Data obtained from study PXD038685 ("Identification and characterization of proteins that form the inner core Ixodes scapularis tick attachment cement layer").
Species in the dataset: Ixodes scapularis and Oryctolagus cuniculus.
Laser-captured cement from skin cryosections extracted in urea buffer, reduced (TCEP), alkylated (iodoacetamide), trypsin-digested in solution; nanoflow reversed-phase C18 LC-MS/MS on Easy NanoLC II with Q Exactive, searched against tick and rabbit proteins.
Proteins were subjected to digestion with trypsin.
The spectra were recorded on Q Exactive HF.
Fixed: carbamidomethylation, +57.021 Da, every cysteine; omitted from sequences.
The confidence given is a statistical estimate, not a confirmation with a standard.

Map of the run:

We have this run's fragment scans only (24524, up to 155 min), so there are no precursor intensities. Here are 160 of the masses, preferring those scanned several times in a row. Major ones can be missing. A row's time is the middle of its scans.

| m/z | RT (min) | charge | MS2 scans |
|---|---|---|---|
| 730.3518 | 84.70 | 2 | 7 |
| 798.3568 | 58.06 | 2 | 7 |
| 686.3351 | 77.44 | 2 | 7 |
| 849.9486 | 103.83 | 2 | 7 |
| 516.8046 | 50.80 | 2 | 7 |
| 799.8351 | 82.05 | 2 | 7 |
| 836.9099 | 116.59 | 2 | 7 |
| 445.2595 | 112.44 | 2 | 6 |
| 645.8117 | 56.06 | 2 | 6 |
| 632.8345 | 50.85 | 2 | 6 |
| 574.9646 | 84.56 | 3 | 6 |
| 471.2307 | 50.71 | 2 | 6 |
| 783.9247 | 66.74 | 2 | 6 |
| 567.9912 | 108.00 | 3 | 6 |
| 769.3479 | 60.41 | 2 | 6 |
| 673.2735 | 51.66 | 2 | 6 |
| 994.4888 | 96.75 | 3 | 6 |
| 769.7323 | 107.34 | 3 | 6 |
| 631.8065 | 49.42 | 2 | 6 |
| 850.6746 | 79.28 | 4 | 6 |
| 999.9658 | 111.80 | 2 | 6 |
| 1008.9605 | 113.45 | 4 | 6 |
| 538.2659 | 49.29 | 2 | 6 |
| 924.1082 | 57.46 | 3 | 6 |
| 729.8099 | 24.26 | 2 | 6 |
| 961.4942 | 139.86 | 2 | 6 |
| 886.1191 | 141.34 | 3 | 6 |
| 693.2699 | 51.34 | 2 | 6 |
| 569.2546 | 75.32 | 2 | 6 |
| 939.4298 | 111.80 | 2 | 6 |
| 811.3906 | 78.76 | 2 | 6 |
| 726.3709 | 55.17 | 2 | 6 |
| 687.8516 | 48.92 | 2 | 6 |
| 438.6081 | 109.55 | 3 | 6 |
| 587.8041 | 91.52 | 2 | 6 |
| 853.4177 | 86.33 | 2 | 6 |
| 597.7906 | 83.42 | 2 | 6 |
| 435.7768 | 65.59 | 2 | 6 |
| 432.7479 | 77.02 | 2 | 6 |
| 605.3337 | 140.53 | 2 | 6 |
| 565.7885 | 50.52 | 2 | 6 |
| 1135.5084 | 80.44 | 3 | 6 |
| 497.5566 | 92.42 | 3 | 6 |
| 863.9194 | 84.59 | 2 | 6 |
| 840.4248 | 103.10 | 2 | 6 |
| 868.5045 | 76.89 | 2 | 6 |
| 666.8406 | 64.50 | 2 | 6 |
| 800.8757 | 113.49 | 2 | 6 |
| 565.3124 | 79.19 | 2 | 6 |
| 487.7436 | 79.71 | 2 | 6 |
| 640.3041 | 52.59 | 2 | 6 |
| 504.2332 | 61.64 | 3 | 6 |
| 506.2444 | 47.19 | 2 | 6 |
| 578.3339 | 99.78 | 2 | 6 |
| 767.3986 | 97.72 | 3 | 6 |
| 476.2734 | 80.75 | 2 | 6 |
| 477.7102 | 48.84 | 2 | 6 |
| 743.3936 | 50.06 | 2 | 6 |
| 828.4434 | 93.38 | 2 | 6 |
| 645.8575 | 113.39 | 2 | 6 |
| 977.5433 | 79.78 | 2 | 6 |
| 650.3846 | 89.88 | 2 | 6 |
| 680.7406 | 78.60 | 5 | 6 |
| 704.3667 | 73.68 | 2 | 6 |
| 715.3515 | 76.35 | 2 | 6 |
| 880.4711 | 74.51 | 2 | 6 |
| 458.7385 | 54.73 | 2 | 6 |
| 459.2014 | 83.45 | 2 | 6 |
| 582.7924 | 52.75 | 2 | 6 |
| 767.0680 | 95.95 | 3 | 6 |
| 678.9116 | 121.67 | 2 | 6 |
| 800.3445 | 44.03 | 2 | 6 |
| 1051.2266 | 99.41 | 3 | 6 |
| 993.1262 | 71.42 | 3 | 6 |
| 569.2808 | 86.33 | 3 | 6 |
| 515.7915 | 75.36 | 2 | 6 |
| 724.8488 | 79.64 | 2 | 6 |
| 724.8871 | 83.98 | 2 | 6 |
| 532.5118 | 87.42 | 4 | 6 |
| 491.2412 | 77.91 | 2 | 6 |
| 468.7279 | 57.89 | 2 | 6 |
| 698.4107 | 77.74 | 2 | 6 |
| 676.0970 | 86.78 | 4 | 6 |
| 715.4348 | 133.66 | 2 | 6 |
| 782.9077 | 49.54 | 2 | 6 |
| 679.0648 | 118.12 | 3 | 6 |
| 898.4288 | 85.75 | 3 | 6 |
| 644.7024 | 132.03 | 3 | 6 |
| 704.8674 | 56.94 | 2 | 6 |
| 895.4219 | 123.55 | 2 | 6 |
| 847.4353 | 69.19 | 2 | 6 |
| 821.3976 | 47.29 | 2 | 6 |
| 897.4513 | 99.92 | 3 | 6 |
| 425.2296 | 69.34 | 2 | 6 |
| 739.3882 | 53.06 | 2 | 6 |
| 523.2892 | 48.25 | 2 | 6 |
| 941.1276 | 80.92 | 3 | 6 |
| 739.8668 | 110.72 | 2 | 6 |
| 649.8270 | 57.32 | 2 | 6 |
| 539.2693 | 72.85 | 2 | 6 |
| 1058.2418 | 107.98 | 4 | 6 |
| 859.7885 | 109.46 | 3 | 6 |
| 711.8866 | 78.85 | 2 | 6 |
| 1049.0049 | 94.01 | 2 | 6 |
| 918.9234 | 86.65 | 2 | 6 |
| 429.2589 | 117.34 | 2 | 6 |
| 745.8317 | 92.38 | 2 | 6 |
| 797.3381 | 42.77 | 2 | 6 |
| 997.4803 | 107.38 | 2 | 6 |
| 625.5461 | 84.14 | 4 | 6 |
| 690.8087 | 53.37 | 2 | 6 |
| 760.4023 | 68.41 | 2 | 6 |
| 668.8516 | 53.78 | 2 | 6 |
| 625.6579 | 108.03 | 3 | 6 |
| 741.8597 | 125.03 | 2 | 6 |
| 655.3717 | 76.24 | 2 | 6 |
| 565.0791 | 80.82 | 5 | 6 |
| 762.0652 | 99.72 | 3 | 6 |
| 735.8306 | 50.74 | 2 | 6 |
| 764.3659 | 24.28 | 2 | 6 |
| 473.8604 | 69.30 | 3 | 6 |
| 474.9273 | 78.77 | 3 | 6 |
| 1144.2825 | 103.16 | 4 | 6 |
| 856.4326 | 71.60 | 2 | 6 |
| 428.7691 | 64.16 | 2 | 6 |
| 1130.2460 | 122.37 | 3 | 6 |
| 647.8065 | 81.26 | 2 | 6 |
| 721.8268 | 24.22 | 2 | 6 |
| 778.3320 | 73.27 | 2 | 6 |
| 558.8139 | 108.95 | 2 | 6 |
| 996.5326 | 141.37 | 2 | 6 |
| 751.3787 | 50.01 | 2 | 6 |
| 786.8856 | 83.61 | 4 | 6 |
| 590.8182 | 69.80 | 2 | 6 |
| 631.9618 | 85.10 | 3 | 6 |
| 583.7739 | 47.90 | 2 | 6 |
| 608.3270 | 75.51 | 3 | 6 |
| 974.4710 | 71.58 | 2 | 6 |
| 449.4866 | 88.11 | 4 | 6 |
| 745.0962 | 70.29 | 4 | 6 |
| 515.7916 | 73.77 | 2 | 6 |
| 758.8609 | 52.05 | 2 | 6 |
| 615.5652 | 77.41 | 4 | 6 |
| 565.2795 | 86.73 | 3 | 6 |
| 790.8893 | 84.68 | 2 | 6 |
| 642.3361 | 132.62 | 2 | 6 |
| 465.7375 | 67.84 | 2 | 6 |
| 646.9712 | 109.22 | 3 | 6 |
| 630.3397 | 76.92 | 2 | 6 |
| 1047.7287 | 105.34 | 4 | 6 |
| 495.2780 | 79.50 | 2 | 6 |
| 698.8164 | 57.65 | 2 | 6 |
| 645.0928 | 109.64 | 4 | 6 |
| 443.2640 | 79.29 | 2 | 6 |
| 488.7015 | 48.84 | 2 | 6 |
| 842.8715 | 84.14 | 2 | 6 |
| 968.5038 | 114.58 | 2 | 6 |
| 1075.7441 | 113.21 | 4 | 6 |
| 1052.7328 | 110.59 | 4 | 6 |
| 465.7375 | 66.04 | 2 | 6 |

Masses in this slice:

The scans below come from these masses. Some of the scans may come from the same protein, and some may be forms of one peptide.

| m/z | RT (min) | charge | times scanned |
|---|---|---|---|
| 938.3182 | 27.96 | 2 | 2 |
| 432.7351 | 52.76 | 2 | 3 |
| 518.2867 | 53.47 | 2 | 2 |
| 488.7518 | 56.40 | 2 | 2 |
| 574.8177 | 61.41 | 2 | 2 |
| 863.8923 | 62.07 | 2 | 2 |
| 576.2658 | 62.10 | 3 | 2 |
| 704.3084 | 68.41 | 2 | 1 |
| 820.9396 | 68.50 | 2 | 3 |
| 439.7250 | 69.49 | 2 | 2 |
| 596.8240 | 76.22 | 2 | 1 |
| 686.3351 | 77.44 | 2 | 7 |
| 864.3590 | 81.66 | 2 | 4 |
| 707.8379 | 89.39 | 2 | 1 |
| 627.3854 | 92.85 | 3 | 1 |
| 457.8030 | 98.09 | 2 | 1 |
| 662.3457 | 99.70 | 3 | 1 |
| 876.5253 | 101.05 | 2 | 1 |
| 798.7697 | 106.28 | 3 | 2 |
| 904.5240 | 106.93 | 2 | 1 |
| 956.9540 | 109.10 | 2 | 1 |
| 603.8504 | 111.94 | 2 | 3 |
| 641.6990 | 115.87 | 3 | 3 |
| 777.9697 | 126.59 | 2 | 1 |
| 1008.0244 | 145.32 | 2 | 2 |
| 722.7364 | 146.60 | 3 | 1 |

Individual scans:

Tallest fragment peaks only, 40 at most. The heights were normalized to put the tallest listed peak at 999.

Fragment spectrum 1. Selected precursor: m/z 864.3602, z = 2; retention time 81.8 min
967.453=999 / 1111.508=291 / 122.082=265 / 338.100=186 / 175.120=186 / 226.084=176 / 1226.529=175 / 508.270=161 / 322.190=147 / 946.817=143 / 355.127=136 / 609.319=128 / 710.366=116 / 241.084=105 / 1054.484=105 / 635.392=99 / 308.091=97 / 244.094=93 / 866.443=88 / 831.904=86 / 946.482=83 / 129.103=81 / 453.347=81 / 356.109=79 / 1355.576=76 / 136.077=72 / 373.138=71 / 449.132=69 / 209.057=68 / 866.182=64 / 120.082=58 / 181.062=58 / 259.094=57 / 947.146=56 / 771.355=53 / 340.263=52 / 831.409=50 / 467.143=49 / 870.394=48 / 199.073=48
Best hit: ENEEDGSPCTTWFR 99%
What each peak is:
120.082 → immonium F
175.120 → y1
226.084 → b2-H2O
241.084 → int. EE-H2O
244.094 → b2
259.094 → int. EE
322.190 → y2
355.127 → b3-H2O
356.109 → b3-NH3
373.138 → b3
508.270 → y3
609.319 → y4
710.366 → y5
870.394 → y6
967.453 → y7
1054.484 → y8
1111.508 → y9
1226.529 → y10
1355.576 → y11

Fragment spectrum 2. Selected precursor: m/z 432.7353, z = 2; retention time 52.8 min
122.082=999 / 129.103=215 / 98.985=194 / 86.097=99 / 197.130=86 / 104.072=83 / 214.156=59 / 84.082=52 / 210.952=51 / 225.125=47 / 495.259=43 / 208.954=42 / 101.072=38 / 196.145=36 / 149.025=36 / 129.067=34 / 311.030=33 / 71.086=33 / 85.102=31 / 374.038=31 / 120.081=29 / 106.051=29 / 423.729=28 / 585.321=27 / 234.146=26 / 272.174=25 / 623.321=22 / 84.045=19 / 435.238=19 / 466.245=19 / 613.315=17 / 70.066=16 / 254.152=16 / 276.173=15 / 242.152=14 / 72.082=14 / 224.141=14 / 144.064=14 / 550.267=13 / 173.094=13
Best hit: QLGAGGFKS 75%
What each peak is:
84.045 → immonium Q-NH3
84.082 → immonium K-NH3
86.097 → immonium L/I
101.072 → a1
106.051 → y1
120.081 → immonium F
214.156 → a2
224.141 → b2-H2O
225.125 → b2-NH3
234.146 → y2
242.152 → b2
423.729 → precursor-H2O++
466.245 → b6-H2O
495.259 → y5
613.315 → b7-H2O
623.321 → y7

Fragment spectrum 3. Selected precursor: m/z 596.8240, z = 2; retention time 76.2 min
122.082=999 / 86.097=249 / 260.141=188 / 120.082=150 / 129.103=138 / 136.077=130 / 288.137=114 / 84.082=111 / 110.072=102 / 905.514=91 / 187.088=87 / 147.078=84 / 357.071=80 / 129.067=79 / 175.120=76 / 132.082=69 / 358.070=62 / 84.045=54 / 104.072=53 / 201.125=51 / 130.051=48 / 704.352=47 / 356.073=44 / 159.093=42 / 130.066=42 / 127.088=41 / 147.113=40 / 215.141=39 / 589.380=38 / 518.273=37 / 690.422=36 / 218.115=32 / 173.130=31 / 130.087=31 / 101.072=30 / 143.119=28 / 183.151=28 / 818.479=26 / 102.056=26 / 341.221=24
Best hit: TWSQTSILTR 90%
What each peak is:
84.045 → immonium Q-NH3
86.097 → immonium L/I
101.072 → immonium Q
159.093 → immonium W
175.120 → y1
260.141 → a2
288.137 → b2
690.422 → y6
818.479 → y7
905.514 → y8

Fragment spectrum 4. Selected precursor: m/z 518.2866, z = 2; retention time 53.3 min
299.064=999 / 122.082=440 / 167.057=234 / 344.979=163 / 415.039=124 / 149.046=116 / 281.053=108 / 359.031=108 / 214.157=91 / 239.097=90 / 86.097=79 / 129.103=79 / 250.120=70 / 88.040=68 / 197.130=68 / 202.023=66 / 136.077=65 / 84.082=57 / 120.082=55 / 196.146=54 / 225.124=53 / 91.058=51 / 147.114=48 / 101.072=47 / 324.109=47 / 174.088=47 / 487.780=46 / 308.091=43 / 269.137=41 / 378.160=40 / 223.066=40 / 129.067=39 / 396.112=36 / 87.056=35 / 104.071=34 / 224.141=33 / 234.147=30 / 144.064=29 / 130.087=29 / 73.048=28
Best hit: QLGAGGFK[+43.0058]SK 25%
What each peak is:
84.082 → immonium K-NH3
86.097 → immonium L/I
101.072 → a1
120.082 → immonium F
129.103 → y1-H2O
130.087 → y1-NH3
147.114 → y1
214.157 → a2
224.141 → b2-H2O
225.124 → b2-NH3
234.147 → y2

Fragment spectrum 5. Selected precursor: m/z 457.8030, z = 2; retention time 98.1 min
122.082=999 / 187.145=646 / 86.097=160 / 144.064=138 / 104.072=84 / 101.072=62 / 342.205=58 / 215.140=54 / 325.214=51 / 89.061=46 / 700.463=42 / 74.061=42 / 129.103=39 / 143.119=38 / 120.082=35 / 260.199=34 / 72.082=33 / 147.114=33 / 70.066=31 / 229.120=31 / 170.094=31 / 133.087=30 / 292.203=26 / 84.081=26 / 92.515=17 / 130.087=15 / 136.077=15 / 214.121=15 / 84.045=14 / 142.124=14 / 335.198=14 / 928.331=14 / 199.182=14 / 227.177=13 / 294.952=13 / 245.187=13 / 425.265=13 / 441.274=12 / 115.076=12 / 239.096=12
Best hit: unknown

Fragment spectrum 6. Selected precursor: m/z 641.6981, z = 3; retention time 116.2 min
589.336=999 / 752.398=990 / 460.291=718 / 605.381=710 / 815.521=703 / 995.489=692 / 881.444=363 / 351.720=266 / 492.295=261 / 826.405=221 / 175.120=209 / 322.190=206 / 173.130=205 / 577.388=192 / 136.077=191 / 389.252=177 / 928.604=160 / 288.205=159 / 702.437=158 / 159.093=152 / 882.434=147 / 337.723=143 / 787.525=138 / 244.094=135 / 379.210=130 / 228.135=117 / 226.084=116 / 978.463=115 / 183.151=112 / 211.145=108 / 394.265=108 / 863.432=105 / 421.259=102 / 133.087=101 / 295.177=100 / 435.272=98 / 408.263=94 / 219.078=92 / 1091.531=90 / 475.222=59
Best hit: unidentified

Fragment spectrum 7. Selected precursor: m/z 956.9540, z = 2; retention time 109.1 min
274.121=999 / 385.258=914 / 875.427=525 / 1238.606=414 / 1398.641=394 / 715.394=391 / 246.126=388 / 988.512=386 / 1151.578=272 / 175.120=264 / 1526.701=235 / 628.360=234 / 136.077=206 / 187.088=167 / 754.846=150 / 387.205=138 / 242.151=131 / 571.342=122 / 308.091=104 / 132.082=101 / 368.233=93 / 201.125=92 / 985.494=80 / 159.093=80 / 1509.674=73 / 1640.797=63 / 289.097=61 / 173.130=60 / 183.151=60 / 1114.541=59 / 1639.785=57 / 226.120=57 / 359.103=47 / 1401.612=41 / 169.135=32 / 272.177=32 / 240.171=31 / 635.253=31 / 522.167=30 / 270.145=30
Best hit: SWIQCSYLCSGWPIR 99%
What each peak is:
136.077 → immonium Y
159.093 → immonium W
175.120 → y1
242.151 → int. IQ
246.126 → a2
274.121 → b2
289.097 → int. QC
368.233 → y3-NH3
385.258 → y3
387.205 → b3
571.342 → y4
628.360 → y5
715.394 → y6
754.846 → y12-H2O++
875.427 → y7
988.512 → y8
1151.578 → y9
1238.606 → y10
1398.641 → y11
1509.674 → y12-NH3
1526.701 → y12
1639.785 → y13
1640.797 → y13 iso1

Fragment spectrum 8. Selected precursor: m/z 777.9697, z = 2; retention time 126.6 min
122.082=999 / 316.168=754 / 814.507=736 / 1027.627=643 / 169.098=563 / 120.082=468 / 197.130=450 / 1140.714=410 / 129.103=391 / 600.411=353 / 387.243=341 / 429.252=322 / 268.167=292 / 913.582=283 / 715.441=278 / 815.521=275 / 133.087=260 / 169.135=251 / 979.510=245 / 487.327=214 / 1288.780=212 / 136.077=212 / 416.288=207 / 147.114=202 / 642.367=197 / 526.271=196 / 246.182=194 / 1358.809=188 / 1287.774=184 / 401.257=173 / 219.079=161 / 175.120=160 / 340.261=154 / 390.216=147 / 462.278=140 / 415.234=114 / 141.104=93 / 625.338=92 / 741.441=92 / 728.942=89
Best hit: VPAFLNVVDIAGLVK 99%
What each peak is:
120.082 → immonium F
129.103 → y1-H2O
141.104 → int. PA-CO
147.114 → y1
169.098 → int. PA
169.135 → a2
197.130 → b2
246.182 → y2
268.167 → b3
316.168 → int. PAF
387.243 → a4
415.234 → b4
416.288 → y4
429.252 → int. PAFL
487.327 → y5
600.411 → y6
625.338 → b6-NH3
642.367 → b6
715.441 → y7
741.441 → b7
814.507 → y8
913.582 → y9
1027.627 → y10
1140.714 → y11
1287.774 → y12
1288.780 → y12 iso1
1358.809 → y13

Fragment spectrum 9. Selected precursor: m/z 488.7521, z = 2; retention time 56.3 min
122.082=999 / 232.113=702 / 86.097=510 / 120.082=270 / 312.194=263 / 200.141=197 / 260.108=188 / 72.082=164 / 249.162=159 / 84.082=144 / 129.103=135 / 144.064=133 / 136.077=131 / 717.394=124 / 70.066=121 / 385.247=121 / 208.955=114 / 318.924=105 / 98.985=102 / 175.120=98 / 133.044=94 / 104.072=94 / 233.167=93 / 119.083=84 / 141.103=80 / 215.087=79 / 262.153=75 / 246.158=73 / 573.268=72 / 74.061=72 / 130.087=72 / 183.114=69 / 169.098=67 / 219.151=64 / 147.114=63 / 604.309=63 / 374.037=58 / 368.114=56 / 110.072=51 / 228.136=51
Best hit: CVLNVESR 65%
What each peak is:
72.082 → immonium V
86.097 → immonium L/I
133.044 → a1
175.120 → y1
232.113 → a2
260.108 → b2
262.153 → y2
604.309 → y5
717.394 → y6

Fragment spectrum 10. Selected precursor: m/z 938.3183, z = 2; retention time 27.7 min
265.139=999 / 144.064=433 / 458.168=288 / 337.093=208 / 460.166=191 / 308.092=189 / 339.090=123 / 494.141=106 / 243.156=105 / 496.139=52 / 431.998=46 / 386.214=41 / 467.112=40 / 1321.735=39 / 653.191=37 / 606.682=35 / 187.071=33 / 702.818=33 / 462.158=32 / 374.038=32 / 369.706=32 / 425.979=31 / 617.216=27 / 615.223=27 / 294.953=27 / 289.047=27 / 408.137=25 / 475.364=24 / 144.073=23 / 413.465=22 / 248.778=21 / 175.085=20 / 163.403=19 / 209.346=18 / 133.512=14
Best hit: unknown

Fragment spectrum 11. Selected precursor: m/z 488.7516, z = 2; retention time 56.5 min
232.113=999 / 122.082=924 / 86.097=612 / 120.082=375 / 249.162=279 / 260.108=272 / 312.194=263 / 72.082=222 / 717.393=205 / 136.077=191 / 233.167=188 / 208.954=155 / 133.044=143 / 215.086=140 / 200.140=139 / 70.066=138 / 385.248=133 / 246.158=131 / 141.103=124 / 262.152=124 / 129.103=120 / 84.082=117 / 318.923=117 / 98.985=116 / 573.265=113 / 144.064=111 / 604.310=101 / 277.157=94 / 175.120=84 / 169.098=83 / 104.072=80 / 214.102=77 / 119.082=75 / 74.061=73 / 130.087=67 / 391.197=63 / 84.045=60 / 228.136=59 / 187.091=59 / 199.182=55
Best hit: CVLNVESR 75%
What each peak is:
72.082 → immonium V
84.045 → immonium E-H2O
86.097 → immonium L/I
133.044 → a1
175.120 → y1
232.113 → a2
260.108 → b2
262.152 → y2
391.197 → y3
604.310 → y5
717.393 → y6

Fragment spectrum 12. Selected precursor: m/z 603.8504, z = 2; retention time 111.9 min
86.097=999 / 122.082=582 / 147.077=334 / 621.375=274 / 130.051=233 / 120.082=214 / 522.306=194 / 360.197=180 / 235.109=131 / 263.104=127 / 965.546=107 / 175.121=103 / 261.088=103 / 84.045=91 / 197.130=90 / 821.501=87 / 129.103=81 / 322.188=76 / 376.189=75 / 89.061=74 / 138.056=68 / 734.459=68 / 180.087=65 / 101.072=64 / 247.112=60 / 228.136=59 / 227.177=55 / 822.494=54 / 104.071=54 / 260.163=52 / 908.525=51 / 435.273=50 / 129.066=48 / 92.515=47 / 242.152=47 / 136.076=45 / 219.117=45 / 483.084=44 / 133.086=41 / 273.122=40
Best hit: GALGSSIVSLFR 99%
What each peak is:
86.097 → immonium L/I
101.072 → a2
120.082 → immonium F
129.066 → b2
175.121 → y1
242.152 → b3
322.188 → y2
435.273 → y3
522.306 → y4
621.375 → y5
734.459 → y6
821.501 → y7
908.525 → y8
965.546 → y9

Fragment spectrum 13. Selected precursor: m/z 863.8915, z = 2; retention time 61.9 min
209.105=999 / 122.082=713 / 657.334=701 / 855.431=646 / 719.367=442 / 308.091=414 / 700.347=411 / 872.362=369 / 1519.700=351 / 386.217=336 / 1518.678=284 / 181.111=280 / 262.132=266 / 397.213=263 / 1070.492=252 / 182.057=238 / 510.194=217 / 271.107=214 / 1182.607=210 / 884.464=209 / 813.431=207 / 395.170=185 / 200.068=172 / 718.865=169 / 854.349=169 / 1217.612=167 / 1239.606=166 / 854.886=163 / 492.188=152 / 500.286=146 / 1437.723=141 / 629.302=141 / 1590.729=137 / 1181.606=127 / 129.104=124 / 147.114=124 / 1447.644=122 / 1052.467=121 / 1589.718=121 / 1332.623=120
Best hit: HAADDFSQPTPYSYK 99%
What each peak is:
129.104 → y1-H2O
147.114 → y1
181.111 → a2
209.105 → b2
262.132 → b3-H2O
395.170 → b4
397.213 → y3
492.188 → b5-H2O
510.194 → b5
657.334 → y5
854.349 → b8-H2O
854.886 → precursor-H2O++
855.431 → y7
872.362 → b8
1052.467 → b10-H2O
1217.612 → y10
1332.623 → y11
1447.644 → y12
1518.678 → y13
1589.718 → y14
1590.729 → y14 iso1

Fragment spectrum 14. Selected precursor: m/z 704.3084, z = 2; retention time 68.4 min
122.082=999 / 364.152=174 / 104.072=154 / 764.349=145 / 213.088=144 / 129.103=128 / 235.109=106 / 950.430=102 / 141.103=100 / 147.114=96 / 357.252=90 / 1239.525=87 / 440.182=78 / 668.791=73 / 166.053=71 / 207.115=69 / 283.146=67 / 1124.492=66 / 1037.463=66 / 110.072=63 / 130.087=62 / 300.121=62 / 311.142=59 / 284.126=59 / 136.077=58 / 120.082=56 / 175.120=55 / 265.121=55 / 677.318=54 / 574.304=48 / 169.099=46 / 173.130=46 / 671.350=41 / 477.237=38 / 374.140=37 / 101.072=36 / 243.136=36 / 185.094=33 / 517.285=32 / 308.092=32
Best hit: APDSSWSCCPLK 99%
What each peak is:
129.103 → y1-H2O
130.087 → y1-NH3
141.103 → a2
147.114 → y1
169.099 → b2
284.126 → b3
300.121 → int. PDS
357.252 → y3
440.182 → b5-H2O
517.285 → y4
668.791 → y11++
677.318 → y5
764.349 → y6
950.430 → y7
1037.463 → y8
1124.492 → y9
1239.525 → y10

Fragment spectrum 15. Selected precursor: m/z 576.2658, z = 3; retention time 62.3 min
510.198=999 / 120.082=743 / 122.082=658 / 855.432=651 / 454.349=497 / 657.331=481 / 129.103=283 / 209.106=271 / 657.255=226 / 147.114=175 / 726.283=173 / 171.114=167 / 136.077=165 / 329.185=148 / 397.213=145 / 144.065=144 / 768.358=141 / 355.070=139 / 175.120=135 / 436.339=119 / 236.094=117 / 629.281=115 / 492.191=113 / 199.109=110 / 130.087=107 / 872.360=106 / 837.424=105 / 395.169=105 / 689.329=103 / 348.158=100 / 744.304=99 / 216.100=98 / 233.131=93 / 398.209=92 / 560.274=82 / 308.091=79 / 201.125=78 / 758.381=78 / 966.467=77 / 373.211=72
The same neutral mass as scan 13, at another charge and at about the same time. Recurring here: that scan's b2, b4, b5, b8, y1, y3, y5 and y7.
Best hit: HAADDFSQPTPYSYK 99%
What each peak is:
120.082 → immonium F
129.103 → y1-H2O
130.087 → y1-NH3
136.077 → immonium Y
147.114 → y1
199.109 → y3++
209.106 → b2
216.100 → int. SQ
348.158 → int. PYS
395.169 → b4
397.213 → y3
492.191 → b5-H2O
510.198 → b5
560.274 → y4
657.331 → y5
726.283 → b7-H2O
744.304 → b7
758.381 → y6
837.424 → y7-H2O
855.432 → y7
872.360 → b8
966.467 → y8-NH3

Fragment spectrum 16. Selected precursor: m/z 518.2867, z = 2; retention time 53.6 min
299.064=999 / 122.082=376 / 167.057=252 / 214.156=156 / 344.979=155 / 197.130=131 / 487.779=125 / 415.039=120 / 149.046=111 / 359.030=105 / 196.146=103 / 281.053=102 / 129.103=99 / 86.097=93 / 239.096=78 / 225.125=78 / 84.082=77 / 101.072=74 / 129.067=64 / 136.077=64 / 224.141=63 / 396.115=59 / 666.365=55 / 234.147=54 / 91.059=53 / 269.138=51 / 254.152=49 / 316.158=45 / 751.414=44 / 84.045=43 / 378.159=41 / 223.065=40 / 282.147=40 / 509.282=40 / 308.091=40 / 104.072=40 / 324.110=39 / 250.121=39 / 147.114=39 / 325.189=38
Best hit: QLGAGGFK[+43.0058]SK 40%
What each peak is:
84.045 → immonium Q-NH3
84.082 → immonium K-NH3
86.097 → immonium L/I
101.072 → a1
129.103 → y1-H2O
147.114 → y1
214.156 → a2
224.141 → b2-H2O
225.125 → b2-NH3
234.147 → y2
282.147 → b3-NH3
509.282 → precursor-H2O++
666.365 → y6

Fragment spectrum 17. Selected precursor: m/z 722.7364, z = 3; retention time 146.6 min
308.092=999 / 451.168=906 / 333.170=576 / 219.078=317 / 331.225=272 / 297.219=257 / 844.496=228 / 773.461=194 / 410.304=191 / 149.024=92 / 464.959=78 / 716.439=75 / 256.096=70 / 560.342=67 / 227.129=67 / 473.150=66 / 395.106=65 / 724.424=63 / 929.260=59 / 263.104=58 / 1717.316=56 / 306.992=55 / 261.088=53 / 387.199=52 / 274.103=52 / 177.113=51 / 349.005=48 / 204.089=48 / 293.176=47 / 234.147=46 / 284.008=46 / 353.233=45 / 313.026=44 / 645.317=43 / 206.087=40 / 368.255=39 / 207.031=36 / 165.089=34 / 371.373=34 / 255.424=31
Best hit: DSAVVSFLKDFIAGGVAAAISK 90%
What each peak is:
234.147 → y2
256.096 → b3-H2O
274.103 → b3
560.342 → y6
716.439 → y8
773.461 → y9
844.496 → y10

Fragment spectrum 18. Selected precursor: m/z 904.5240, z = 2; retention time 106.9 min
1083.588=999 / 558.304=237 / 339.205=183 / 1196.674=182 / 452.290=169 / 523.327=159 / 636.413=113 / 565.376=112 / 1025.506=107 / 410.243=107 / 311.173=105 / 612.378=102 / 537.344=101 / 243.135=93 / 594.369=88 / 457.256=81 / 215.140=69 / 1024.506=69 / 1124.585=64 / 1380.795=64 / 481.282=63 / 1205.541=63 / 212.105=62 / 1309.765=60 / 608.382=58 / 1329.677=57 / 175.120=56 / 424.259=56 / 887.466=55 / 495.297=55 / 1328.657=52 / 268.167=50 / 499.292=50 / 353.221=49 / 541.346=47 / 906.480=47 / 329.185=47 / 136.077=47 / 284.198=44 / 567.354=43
Best hit: AASVVALLPVTLDTPANR 99%
What each peak is:
175.120 → y1
212.105 → b3-H2O
215.140 → int. TL
284.198 → int. VAL
311.173 → b4-H2O
329.185 → b4
410.243 → b5-H2O
457.256 → y4
481.282 → b6-H2O
499.292 → b6
558.304 → y5
594.369 → b7-H2O
612.378 → b7
887.466 → y8
1083.588 → y10
1196.674 → y11
1309.765 → y12
1380.795 → y13

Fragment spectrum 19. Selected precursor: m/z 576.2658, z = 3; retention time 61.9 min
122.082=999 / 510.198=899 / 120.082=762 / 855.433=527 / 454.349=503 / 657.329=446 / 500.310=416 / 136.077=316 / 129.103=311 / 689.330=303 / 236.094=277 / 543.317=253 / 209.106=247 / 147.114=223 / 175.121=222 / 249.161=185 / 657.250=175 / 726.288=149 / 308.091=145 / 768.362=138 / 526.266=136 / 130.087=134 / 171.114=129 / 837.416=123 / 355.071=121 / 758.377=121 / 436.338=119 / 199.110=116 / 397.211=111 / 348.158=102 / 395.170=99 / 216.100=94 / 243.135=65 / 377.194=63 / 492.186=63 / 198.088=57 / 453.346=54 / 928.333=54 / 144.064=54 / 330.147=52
The same precursor as scan 15 and at about the same time. Recurring here: that scan's b4, b5, y1, y3, y3++, y5, y6 and y7.
Best hit: HAADDFSQPTPYSYK 99%
What each peak is:
120.082 → immonium F
129.103 → y1-H2O
130.087 → y1-NH3
136.077 → immonium Y
147.114 → y1
198.088 → b4++
199.110 → y3++
209.106 → b2
216.100 → int. SQ
330.147 → int. PYS-H2O
348.158 → int. PYS
395.170 → b4
397.211 → y3
492.186 → b5-H2O
510.198 → b5
657.329 → y5
726.288 → b7-H2O
758.377 → y6
837.416 → y7-H2O
855.433 → y7

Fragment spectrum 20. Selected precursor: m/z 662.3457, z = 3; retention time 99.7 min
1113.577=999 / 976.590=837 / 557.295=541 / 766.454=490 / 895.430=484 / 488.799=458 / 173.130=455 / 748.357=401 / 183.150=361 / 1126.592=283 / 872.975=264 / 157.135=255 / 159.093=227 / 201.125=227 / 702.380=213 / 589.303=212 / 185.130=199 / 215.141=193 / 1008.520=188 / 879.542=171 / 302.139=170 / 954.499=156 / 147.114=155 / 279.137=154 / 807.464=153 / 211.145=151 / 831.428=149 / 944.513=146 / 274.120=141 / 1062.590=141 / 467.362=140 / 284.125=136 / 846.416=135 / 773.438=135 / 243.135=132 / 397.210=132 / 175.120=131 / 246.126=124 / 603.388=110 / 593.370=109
Best hit: IASWAETLPGLEQYAAHK 90%
What each peak is:
147.114 → y1
157.135 → a2
159.093 → immonium W
185.130 → b2
284.125 → int. AET-H2O
302.139 → int. AET
397.210 → int. PGLE
557.295 → y10++
846.416 → y7
1008.520 → b10-H2O
1113.577 → y10

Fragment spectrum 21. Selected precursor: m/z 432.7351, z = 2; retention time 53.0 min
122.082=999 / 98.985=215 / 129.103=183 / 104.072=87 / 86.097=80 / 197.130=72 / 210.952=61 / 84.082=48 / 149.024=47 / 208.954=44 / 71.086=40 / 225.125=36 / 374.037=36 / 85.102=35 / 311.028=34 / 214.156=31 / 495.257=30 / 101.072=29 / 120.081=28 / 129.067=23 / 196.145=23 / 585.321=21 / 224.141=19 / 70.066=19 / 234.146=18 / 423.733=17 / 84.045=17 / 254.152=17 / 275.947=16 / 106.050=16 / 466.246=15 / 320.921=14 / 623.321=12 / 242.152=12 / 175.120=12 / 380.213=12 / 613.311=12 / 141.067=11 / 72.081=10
Best hit: QLGAGGFKS 75%
What each peak is:
84.045 → immonium Q-NH3
84.082 → immonium K-NH3
86.097 → immonium L/I
101.072 → a1
106.050 → y1
120.081 → immonium F
214.156 → a2
224.141 → b2-H2O
225.125 → b2-NH3
234.146 → y2
242.152 → b2
380.213 → b8++
423.733 → precursor-H2O++
466.246 → b6-H2O
495.257 → y5
613.311 → b7-H2O
623.321 → y7

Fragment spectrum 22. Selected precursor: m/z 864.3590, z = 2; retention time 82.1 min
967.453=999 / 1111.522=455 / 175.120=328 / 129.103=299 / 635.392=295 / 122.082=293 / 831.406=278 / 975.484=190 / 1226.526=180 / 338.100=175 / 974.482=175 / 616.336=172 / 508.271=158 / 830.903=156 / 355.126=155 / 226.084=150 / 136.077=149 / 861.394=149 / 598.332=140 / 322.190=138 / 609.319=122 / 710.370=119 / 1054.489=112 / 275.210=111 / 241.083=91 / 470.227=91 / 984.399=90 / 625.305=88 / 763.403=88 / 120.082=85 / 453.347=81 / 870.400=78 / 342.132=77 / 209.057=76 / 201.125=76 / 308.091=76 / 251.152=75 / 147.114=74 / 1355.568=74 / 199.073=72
Same precursor as scan 1 and at about the same time. Recurring here: scan 1's y3, y4, y5, y6, y7, y8, y10 and y11.
Best hit: ENEEDGSPCTTWFR 99%
What each peak is:
120.082 → immonium F
175.120 → y1
226.084 → b2-H2O
322.190 → y2
355.126 → b3-H2O
508.271 → y3
609.319 → y4
710.370 → y5
870.400 → y6
967.453 → y7
1054.489 → y8
1226.526 → y10
1355.568 → y11

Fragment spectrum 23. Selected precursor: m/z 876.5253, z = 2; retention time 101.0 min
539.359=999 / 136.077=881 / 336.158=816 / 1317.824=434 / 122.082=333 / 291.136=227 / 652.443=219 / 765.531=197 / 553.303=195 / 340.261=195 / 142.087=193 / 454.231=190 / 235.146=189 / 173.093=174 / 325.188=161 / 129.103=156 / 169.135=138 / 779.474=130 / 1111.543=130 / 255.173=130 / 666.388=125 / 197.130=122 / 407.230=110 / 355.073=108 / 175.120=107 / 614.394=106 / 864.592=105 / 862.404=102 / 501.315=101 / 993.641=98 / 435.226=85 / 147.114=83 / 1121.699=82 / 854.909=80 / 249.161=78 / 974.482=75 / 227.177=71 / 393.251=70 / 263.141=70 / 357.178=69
Best hit: TAYVPVQEVILPPVVK 99%
What each peak is:
129.103 → y1-H2O
136.077 → immonium Y
147.114 → y1
169.135 → int. VP-CO
173.093 → b2
197.130 → int. VP
227.177 → int. IL
235.146 → int. YV-CO
263.141 → int. YV
325.188 → int. PVQ
336.158 → b3
357.178 → int. VQE
393.251 → int. PPVV
407.230 → a4
435.226 → b4
454.231 → int. PVQE
539.359 → y5
553.303 → int. PVQEV
652.443 → y6
666.388 → int. PVQEVI
765.531 → y7
864.592 → y8
993.641 → y9
1121.699 → y10
1317.824 → y12

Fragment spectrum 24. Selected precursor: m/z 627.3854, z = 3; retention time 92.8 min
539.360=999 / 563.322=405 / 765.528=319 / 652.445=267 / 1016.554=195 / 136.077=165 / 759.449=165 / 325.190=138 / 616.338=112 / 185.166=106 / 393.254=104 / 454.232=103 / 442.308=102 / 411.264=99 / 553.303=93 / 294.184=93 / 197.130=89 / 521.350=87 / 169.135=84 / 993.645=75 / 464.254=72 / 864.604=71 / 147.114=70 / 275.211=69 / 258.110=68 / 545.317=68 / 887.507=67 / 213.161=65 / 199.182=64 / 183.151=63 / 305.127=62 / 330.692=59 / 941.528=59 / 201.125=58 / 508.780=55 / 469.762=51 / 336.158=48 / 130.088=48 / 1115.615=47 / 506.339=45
Compared with scan 23, the neutral mass is about 128.10 Da heavier. Shared peaks include scan 23's y1, y5, y6, y7, y8 and y9. Shifted by that mass: scan 23's b3 to 464.254 (b4 here), b4 to 563.322 (b5 here).
Best hit: KTAYVPVQEVILPPVVK 99%
What each peak is:
130.088 → y1-NH3
136.077 → immonium Y
147.114 → y1
169.135 → int. VP-CO
185.166 → int. VI-CO
197.130 → int. VP
213.161 → int. VI
258.110 → int. QE
294.184 → int. PPV
325.190 → int. PVQ
330.692 → b6++
336.158 → int. TAY
393.254 → int. PPVV
442.308 → y4
454.232 → int. PVQE
464.254 → b4
508.780 → b9++
539.360 → y5
545.317 → b5-H2O
553.303 → int. PVQEV
563.322 → b5
652.445 → y6
759.449 → b7
765.528 → y7
864.604 → y8
887.507 → b8
993.645 → y9
1016.554 → b9
1115.615 → b10

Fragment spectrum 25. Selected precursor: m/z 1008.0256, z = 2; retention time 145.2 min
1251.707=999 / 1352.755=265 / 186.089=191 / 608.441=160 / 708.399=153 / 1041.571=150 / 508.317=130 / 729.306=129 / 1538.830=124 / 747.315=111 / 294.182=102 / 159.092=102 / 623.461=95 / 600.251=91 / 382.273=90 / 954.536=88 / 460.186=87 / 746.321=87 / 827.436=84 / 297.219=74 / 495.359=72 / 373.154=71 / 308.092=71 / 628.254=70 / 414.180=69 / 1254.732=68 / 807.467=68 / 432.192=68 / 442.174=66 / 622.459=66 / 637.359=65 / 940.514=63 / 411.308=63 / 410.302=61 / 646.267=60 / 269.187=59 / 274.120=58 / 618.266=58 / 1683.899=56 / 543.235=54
Best hit: ANFGSWTPLSFVAETLFK 98%
What each peak is:
159.092 → immonium W
186.089 → b2
274.120 → int. SW
294.182 → y2
373.154 → b4-NH3
432.192 → int. GSWT
460.186 → b5-NH3
508.317 → y4
637.359 → y5
646.267 → b6-NH3
708.399 → y6
747.315 → b7-NH3
807.467 → y7
954.536 → y8
1041.571 → y9
1251.707 → y11
1352.755 → y12
1538.830 → y13

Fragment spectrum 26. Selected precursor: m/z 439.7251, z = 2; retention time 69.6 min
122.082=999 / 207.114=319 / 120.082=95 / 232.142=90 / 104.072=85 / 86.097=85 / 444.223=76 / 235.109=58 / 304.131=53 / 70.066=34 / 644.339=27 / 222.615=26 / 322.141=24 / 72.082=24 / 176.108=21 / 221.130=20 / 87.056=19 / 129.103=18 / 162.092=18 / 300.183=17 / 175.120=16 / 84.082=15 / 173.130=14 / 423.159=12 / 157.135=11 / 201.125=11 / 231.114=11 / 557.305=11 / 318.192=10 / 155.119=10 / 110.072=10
Best hit: SFSLPDGR 98%
What each peak is:
70.066 → immonium P
86.097 → immonium L/I
120.082 → immonium F
173.130 → int. SL-CO
175.120 → y1
201.125 → int. SL
207.114 → a2
222.615 → y4++
232.142 → y2
235.109 → b2
304.131 → b3-H2O
322.141 → b3
444.223 → y4
557.305 → y5
644.339 → y6

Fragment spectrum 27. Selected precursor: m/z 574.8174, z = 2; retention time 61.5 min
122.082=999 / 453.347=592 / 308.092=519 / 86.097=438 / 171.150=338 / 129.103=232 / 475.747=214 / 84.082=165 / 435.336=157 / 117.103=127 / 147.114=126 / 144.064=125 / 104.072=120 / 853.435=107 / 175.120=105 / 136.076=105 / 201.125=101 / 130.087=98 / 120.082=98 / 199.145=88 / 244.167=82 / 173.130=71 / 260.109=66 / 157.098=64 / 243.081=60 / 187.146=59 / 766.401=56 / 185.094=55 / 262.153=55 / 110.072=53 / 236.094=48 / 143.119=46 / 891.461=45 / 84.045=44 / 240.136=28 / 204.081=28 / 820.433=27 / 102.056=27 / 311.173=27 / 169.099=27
Best hit: VVPSEEVYVK 90%
What each peak is:
84.045 → immonium E-H2O
84.082 → immonium K-NH3
102.056 → immonium E
129.103 → y1-H2O
130.087 → y1-NH3
136.076 → immonium Y
147.114 → y1
171.150 → a2
199.145 → b2
475.747 → y8++
766.401 → y6
853.435 → y7

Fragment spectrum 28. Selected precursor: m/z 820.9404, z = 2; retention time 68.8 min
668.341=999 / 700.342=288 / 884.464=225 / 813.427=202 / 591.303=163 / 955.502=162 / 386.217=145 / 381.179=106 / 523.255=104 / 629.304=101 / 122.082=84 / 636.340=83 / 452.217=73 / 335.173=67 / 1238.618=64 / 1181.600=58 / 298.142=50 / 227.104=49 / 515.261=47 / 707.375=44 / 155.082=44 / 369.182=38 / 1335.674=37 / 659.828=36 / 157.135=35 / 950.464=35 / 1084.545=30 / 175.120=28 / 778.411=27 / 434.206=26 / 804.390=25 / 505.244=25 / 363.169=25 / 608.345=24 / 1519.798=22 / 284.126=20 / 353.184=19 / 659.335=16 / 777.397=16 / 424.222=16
Best hit: unassigned

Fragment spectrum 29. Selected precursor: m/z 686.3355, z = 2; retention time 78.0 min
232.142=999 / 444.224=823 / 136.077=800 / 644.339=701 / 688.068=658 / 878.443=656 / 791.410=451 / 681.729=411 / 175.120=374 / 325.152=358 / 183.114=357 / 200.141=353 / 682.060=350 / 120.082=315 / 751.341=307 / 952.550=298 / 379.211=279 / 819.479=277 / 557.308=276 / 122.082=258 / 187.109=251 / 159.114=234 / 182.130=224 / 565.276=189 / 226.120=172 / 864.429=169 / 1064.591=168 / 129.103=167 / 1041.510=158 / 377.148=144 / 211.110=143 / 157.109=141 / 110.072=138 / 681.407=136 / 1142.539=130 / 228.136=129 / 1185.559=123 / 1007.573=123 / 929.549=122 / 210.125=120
Against scan 26, the neutral mass is about 493.22 Da heavier. The peaks in common include that scan's y1, y2, y4, y5 and y6.
Best hit: VSGSYSFSLPDGR 99%
What each peak is:
120.082 → immonium F
136.077 → immonium Y
157.109 → y1-H2O
159.114 → a2
175.120 → y1
187.109 → b2
226.120 → b3-H2O
232.142 → y2
444.224 → y4
557.308 → y5
644.339 → y6
791.410 → y7
878.443 → y8
1041.510 → y9
1185.559 → y11

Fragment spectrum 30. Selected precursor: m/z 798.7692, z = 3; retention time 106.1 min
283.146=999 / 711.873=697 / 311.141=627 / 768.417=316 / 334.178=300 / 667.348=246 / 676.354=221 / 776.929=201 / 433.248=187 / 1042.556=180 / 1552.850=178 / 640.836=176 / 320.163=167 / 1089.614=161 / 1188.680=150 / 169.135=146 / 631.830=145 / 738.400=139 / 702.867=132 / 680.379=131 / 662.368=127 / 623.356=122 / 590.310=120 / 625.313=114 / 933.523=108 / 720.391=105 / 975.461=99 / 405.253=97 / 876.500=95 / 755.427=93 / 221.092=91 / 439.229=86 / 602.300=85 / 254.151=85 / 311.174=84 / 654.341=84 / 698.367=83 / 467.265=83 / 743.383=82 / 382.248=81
Best hit: no reliable match

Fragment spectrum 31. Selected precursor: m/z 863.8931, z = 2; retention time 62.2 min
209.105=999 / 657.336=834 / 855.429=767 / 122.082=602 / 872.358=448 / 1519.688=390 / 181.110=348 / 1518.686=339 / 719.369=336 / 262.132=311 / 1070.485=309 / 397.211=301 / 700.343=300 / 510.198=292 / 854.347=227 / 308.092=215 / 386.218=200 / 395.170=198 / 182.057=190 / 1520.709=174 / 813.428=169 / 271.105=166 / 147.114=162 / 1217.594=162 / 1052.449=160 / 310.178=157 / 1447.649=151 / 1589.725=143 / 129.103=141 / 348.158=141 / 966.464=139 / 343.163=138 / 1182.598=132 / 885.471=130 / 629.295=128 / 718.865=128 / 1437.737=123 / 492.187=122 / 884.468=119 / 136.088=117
Same precursor as scan 13 and at about the same time. Recurring here: that scan's b8, y1, y3, y7, y10, y12, y13 and y14.
Best hit: HAADDFSQPTPYSYK 99%
What each peak is:
129.103 → y1-H2O
147.114 → y1
181.110 → a2
209.105 → b2
262.132 → b3-H2O
310.178 → y2
348.158 → int. PYS
395.170 → b4
397.211 → y3
492.187 → b5-H2O
510.198 → b5
854.347 → b8-H2O
855.429 → y7
872.358 → b8
966.464 → y8-NH3
1052.449 → b10-H2O
1217.594 → y10
1447.649 → y12
1518.686 → y13
1519.688 → y13 iso1
1589.725 → y14

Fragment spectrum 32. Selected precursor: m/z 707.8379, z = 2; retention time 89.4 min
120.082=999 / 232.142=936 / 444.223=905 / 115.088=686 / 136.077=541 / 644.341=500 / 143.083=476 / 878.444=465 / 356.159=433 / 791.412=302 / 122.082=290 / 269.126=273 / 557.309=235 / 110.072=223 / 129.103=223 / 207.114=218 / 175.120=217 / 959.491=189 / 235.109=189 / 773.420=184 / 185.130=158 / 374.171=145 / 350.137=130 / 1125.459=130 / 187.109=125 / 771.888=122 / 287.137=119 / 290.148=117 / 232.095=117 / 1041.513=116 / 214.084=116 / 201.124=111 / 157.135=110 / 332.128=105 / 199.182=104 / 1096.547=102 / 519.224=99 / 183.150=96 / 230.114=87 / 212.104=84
Against scan 29, this peptide measures about 43.00 Da heavier. The peaks in common include scan 29's y1, y2, y4, y5, y6, y7, y8 and y9. Moved by the same mass: that scan's b2 to 230.114.
Best hit: [+43.0058]-VSGSYSFSLPDGR 90%
What each peak is:
115.088 → a1
120.082 → immonium F
136.077 → immonium Y
143.083 → b1
175.120 → y1
201.124 → int. SL
207.114 → int. SF-CO
212.104 → b2-H2O
214.084 → int. SGS-H2O
230.114 → b2
232.095 → int. SGS
232.142 → y2
235.109 → int. SF
269.126 → b3-H2O
287.137 → b3
356.159 → b4-H2O
374.171 → b4
444.223 → y4
519.224 → b5-H2O
557.309 → y5
644.341 → y6
791.412 → y7
878.444 → y8
1041.513 → y9

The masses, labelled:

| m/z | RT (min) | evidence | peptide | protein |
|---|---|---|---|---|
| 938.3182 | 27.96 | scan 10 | no label | - |
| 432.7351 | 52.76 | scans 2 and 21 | QLGAGGFKS (uncertain) | Cuticle protein, putative (B7PA51), if the peptide is right |
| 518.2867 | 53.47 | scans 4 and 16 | QLGAGGFK[+43.0058]SK (only a guess) | Cuticle protein, putative (B7PA51), if the peptide is right |
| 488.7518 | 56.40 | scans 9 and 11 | CVLNVESR (uncertain) | Putative conserved secreted protein (A0A4D5S1S6), if the peptide is right |
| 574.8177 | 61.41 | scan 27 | VVPSEEVYVK | Cuticular protein, putative (B7QDD4) |
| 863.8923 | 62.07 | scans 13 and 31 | HAADDFSQPTPYSYK | Cuticle protein, putative (B7PA51) |
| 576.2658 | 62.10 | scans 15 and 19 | HAADDFSQPTPYSYK | Cuticle protein, putative (B7PA51) |
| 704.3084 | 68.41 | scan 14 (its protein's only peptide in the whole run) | APDSSWSCCPLK | Granulin, putative (B7P815) (rests on one peptide) |
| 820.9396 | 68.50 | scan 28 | no label | - |
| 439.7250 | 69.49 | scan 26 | SFSLPDGR | Cuticle protein, putative (B7PA51) |
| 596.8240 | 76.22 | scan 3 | TWSQTSILTR | Probable methylmalonate-semialdehyde/malonate-semialdehyde dehydrogenase [acylating], mitochondrial (B7PAB9) |
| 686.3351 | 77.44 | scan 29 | VSGSYSFSLPDGR | Cuticle protein, putative (B7PA51) |
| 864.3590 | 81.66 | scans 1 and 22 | ENEEDGSPCTTWFR | Putative conserved secreted protein (A0A4D5S1S6) |
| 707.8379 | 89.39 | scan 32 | [+43.0058]-VSGSYSFSLPDGR | Cuticle protein, putative (B7PA51) |
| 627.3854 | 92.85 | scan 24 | KTAYVPVQEVILPPVVK | Cuticular protein, putative (B7QDD4) |
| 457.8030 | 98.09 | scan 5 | no label | - |
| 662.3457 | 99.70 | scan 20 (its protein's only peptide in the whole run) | IASWAETLPGLEQYAAHK | T-complex protein 1 subunit theta (B7QAM1) (rests on one peptide) |
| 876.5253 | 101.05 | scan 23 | TAYVPVQEVILPPVVK | Cuticular protein, putative (B7QDD4) |
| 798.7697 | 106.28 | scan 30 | no label | - |
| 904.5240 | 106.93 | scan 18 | AASVVALLPVTLDTPANR | Dihydropteridine reductase (A0A4D5S0L5) |
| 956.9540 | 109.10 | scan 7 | SWIQCSYLCSGWPIR | Putative conserved secreted protein (A0A4D5S1S6) |
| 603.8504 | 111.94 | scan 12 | GALGSSIVSLFR | Dihydropteridine reductase (A0A4D5S0L5) |
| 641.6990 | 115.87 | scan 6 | no label | - |
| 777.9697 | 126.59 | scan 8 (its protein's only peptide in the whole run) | VPAFLNVVDIAGLVK | Obg-like ATPase 1 (B7PVG5) (rests on one peptide) |
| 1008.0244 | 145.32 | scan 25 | ANFGSWTPLSFVAETLFK | a variant or close relative of Dihydropteridine reductase (A0A4D5S0L5) |
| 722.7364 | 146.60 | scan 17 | DSAVVSFLKDFIAGGVAAAISK | ADP/ATP translocase (B7Q4Q4) |

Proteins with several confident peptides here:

- Scans 1, 7 and 22: 2 peptides of Putative conserved secreted protein (A0A4D5S1S6). These scans cover residues 71-85 and 87-100 of its 375 residues. Scans 9 and 11 may belong here too.
- Scans 12, 18 and 25: 3 peptides of Dihydropteridine reductase (A0A4D5S0L5) or of its close relatives.
- Scans 13, 15, 19, 26, 29, 31 and 32: 3 peptides of Cuticle protein, putative (IscW_ISCW017293, B7PA51). These scans cover residues 76-90 and 113-125 of its 190 residues. Scans 2, 4, 16 and 21 may belong here too.
- Scans 23, 24 and 27: 3 peptides of Cuticular protein, putative (IscW_ISCW013218, B7QDD4). These scans cover residues 147-163 and 396-405 of its 525 residues.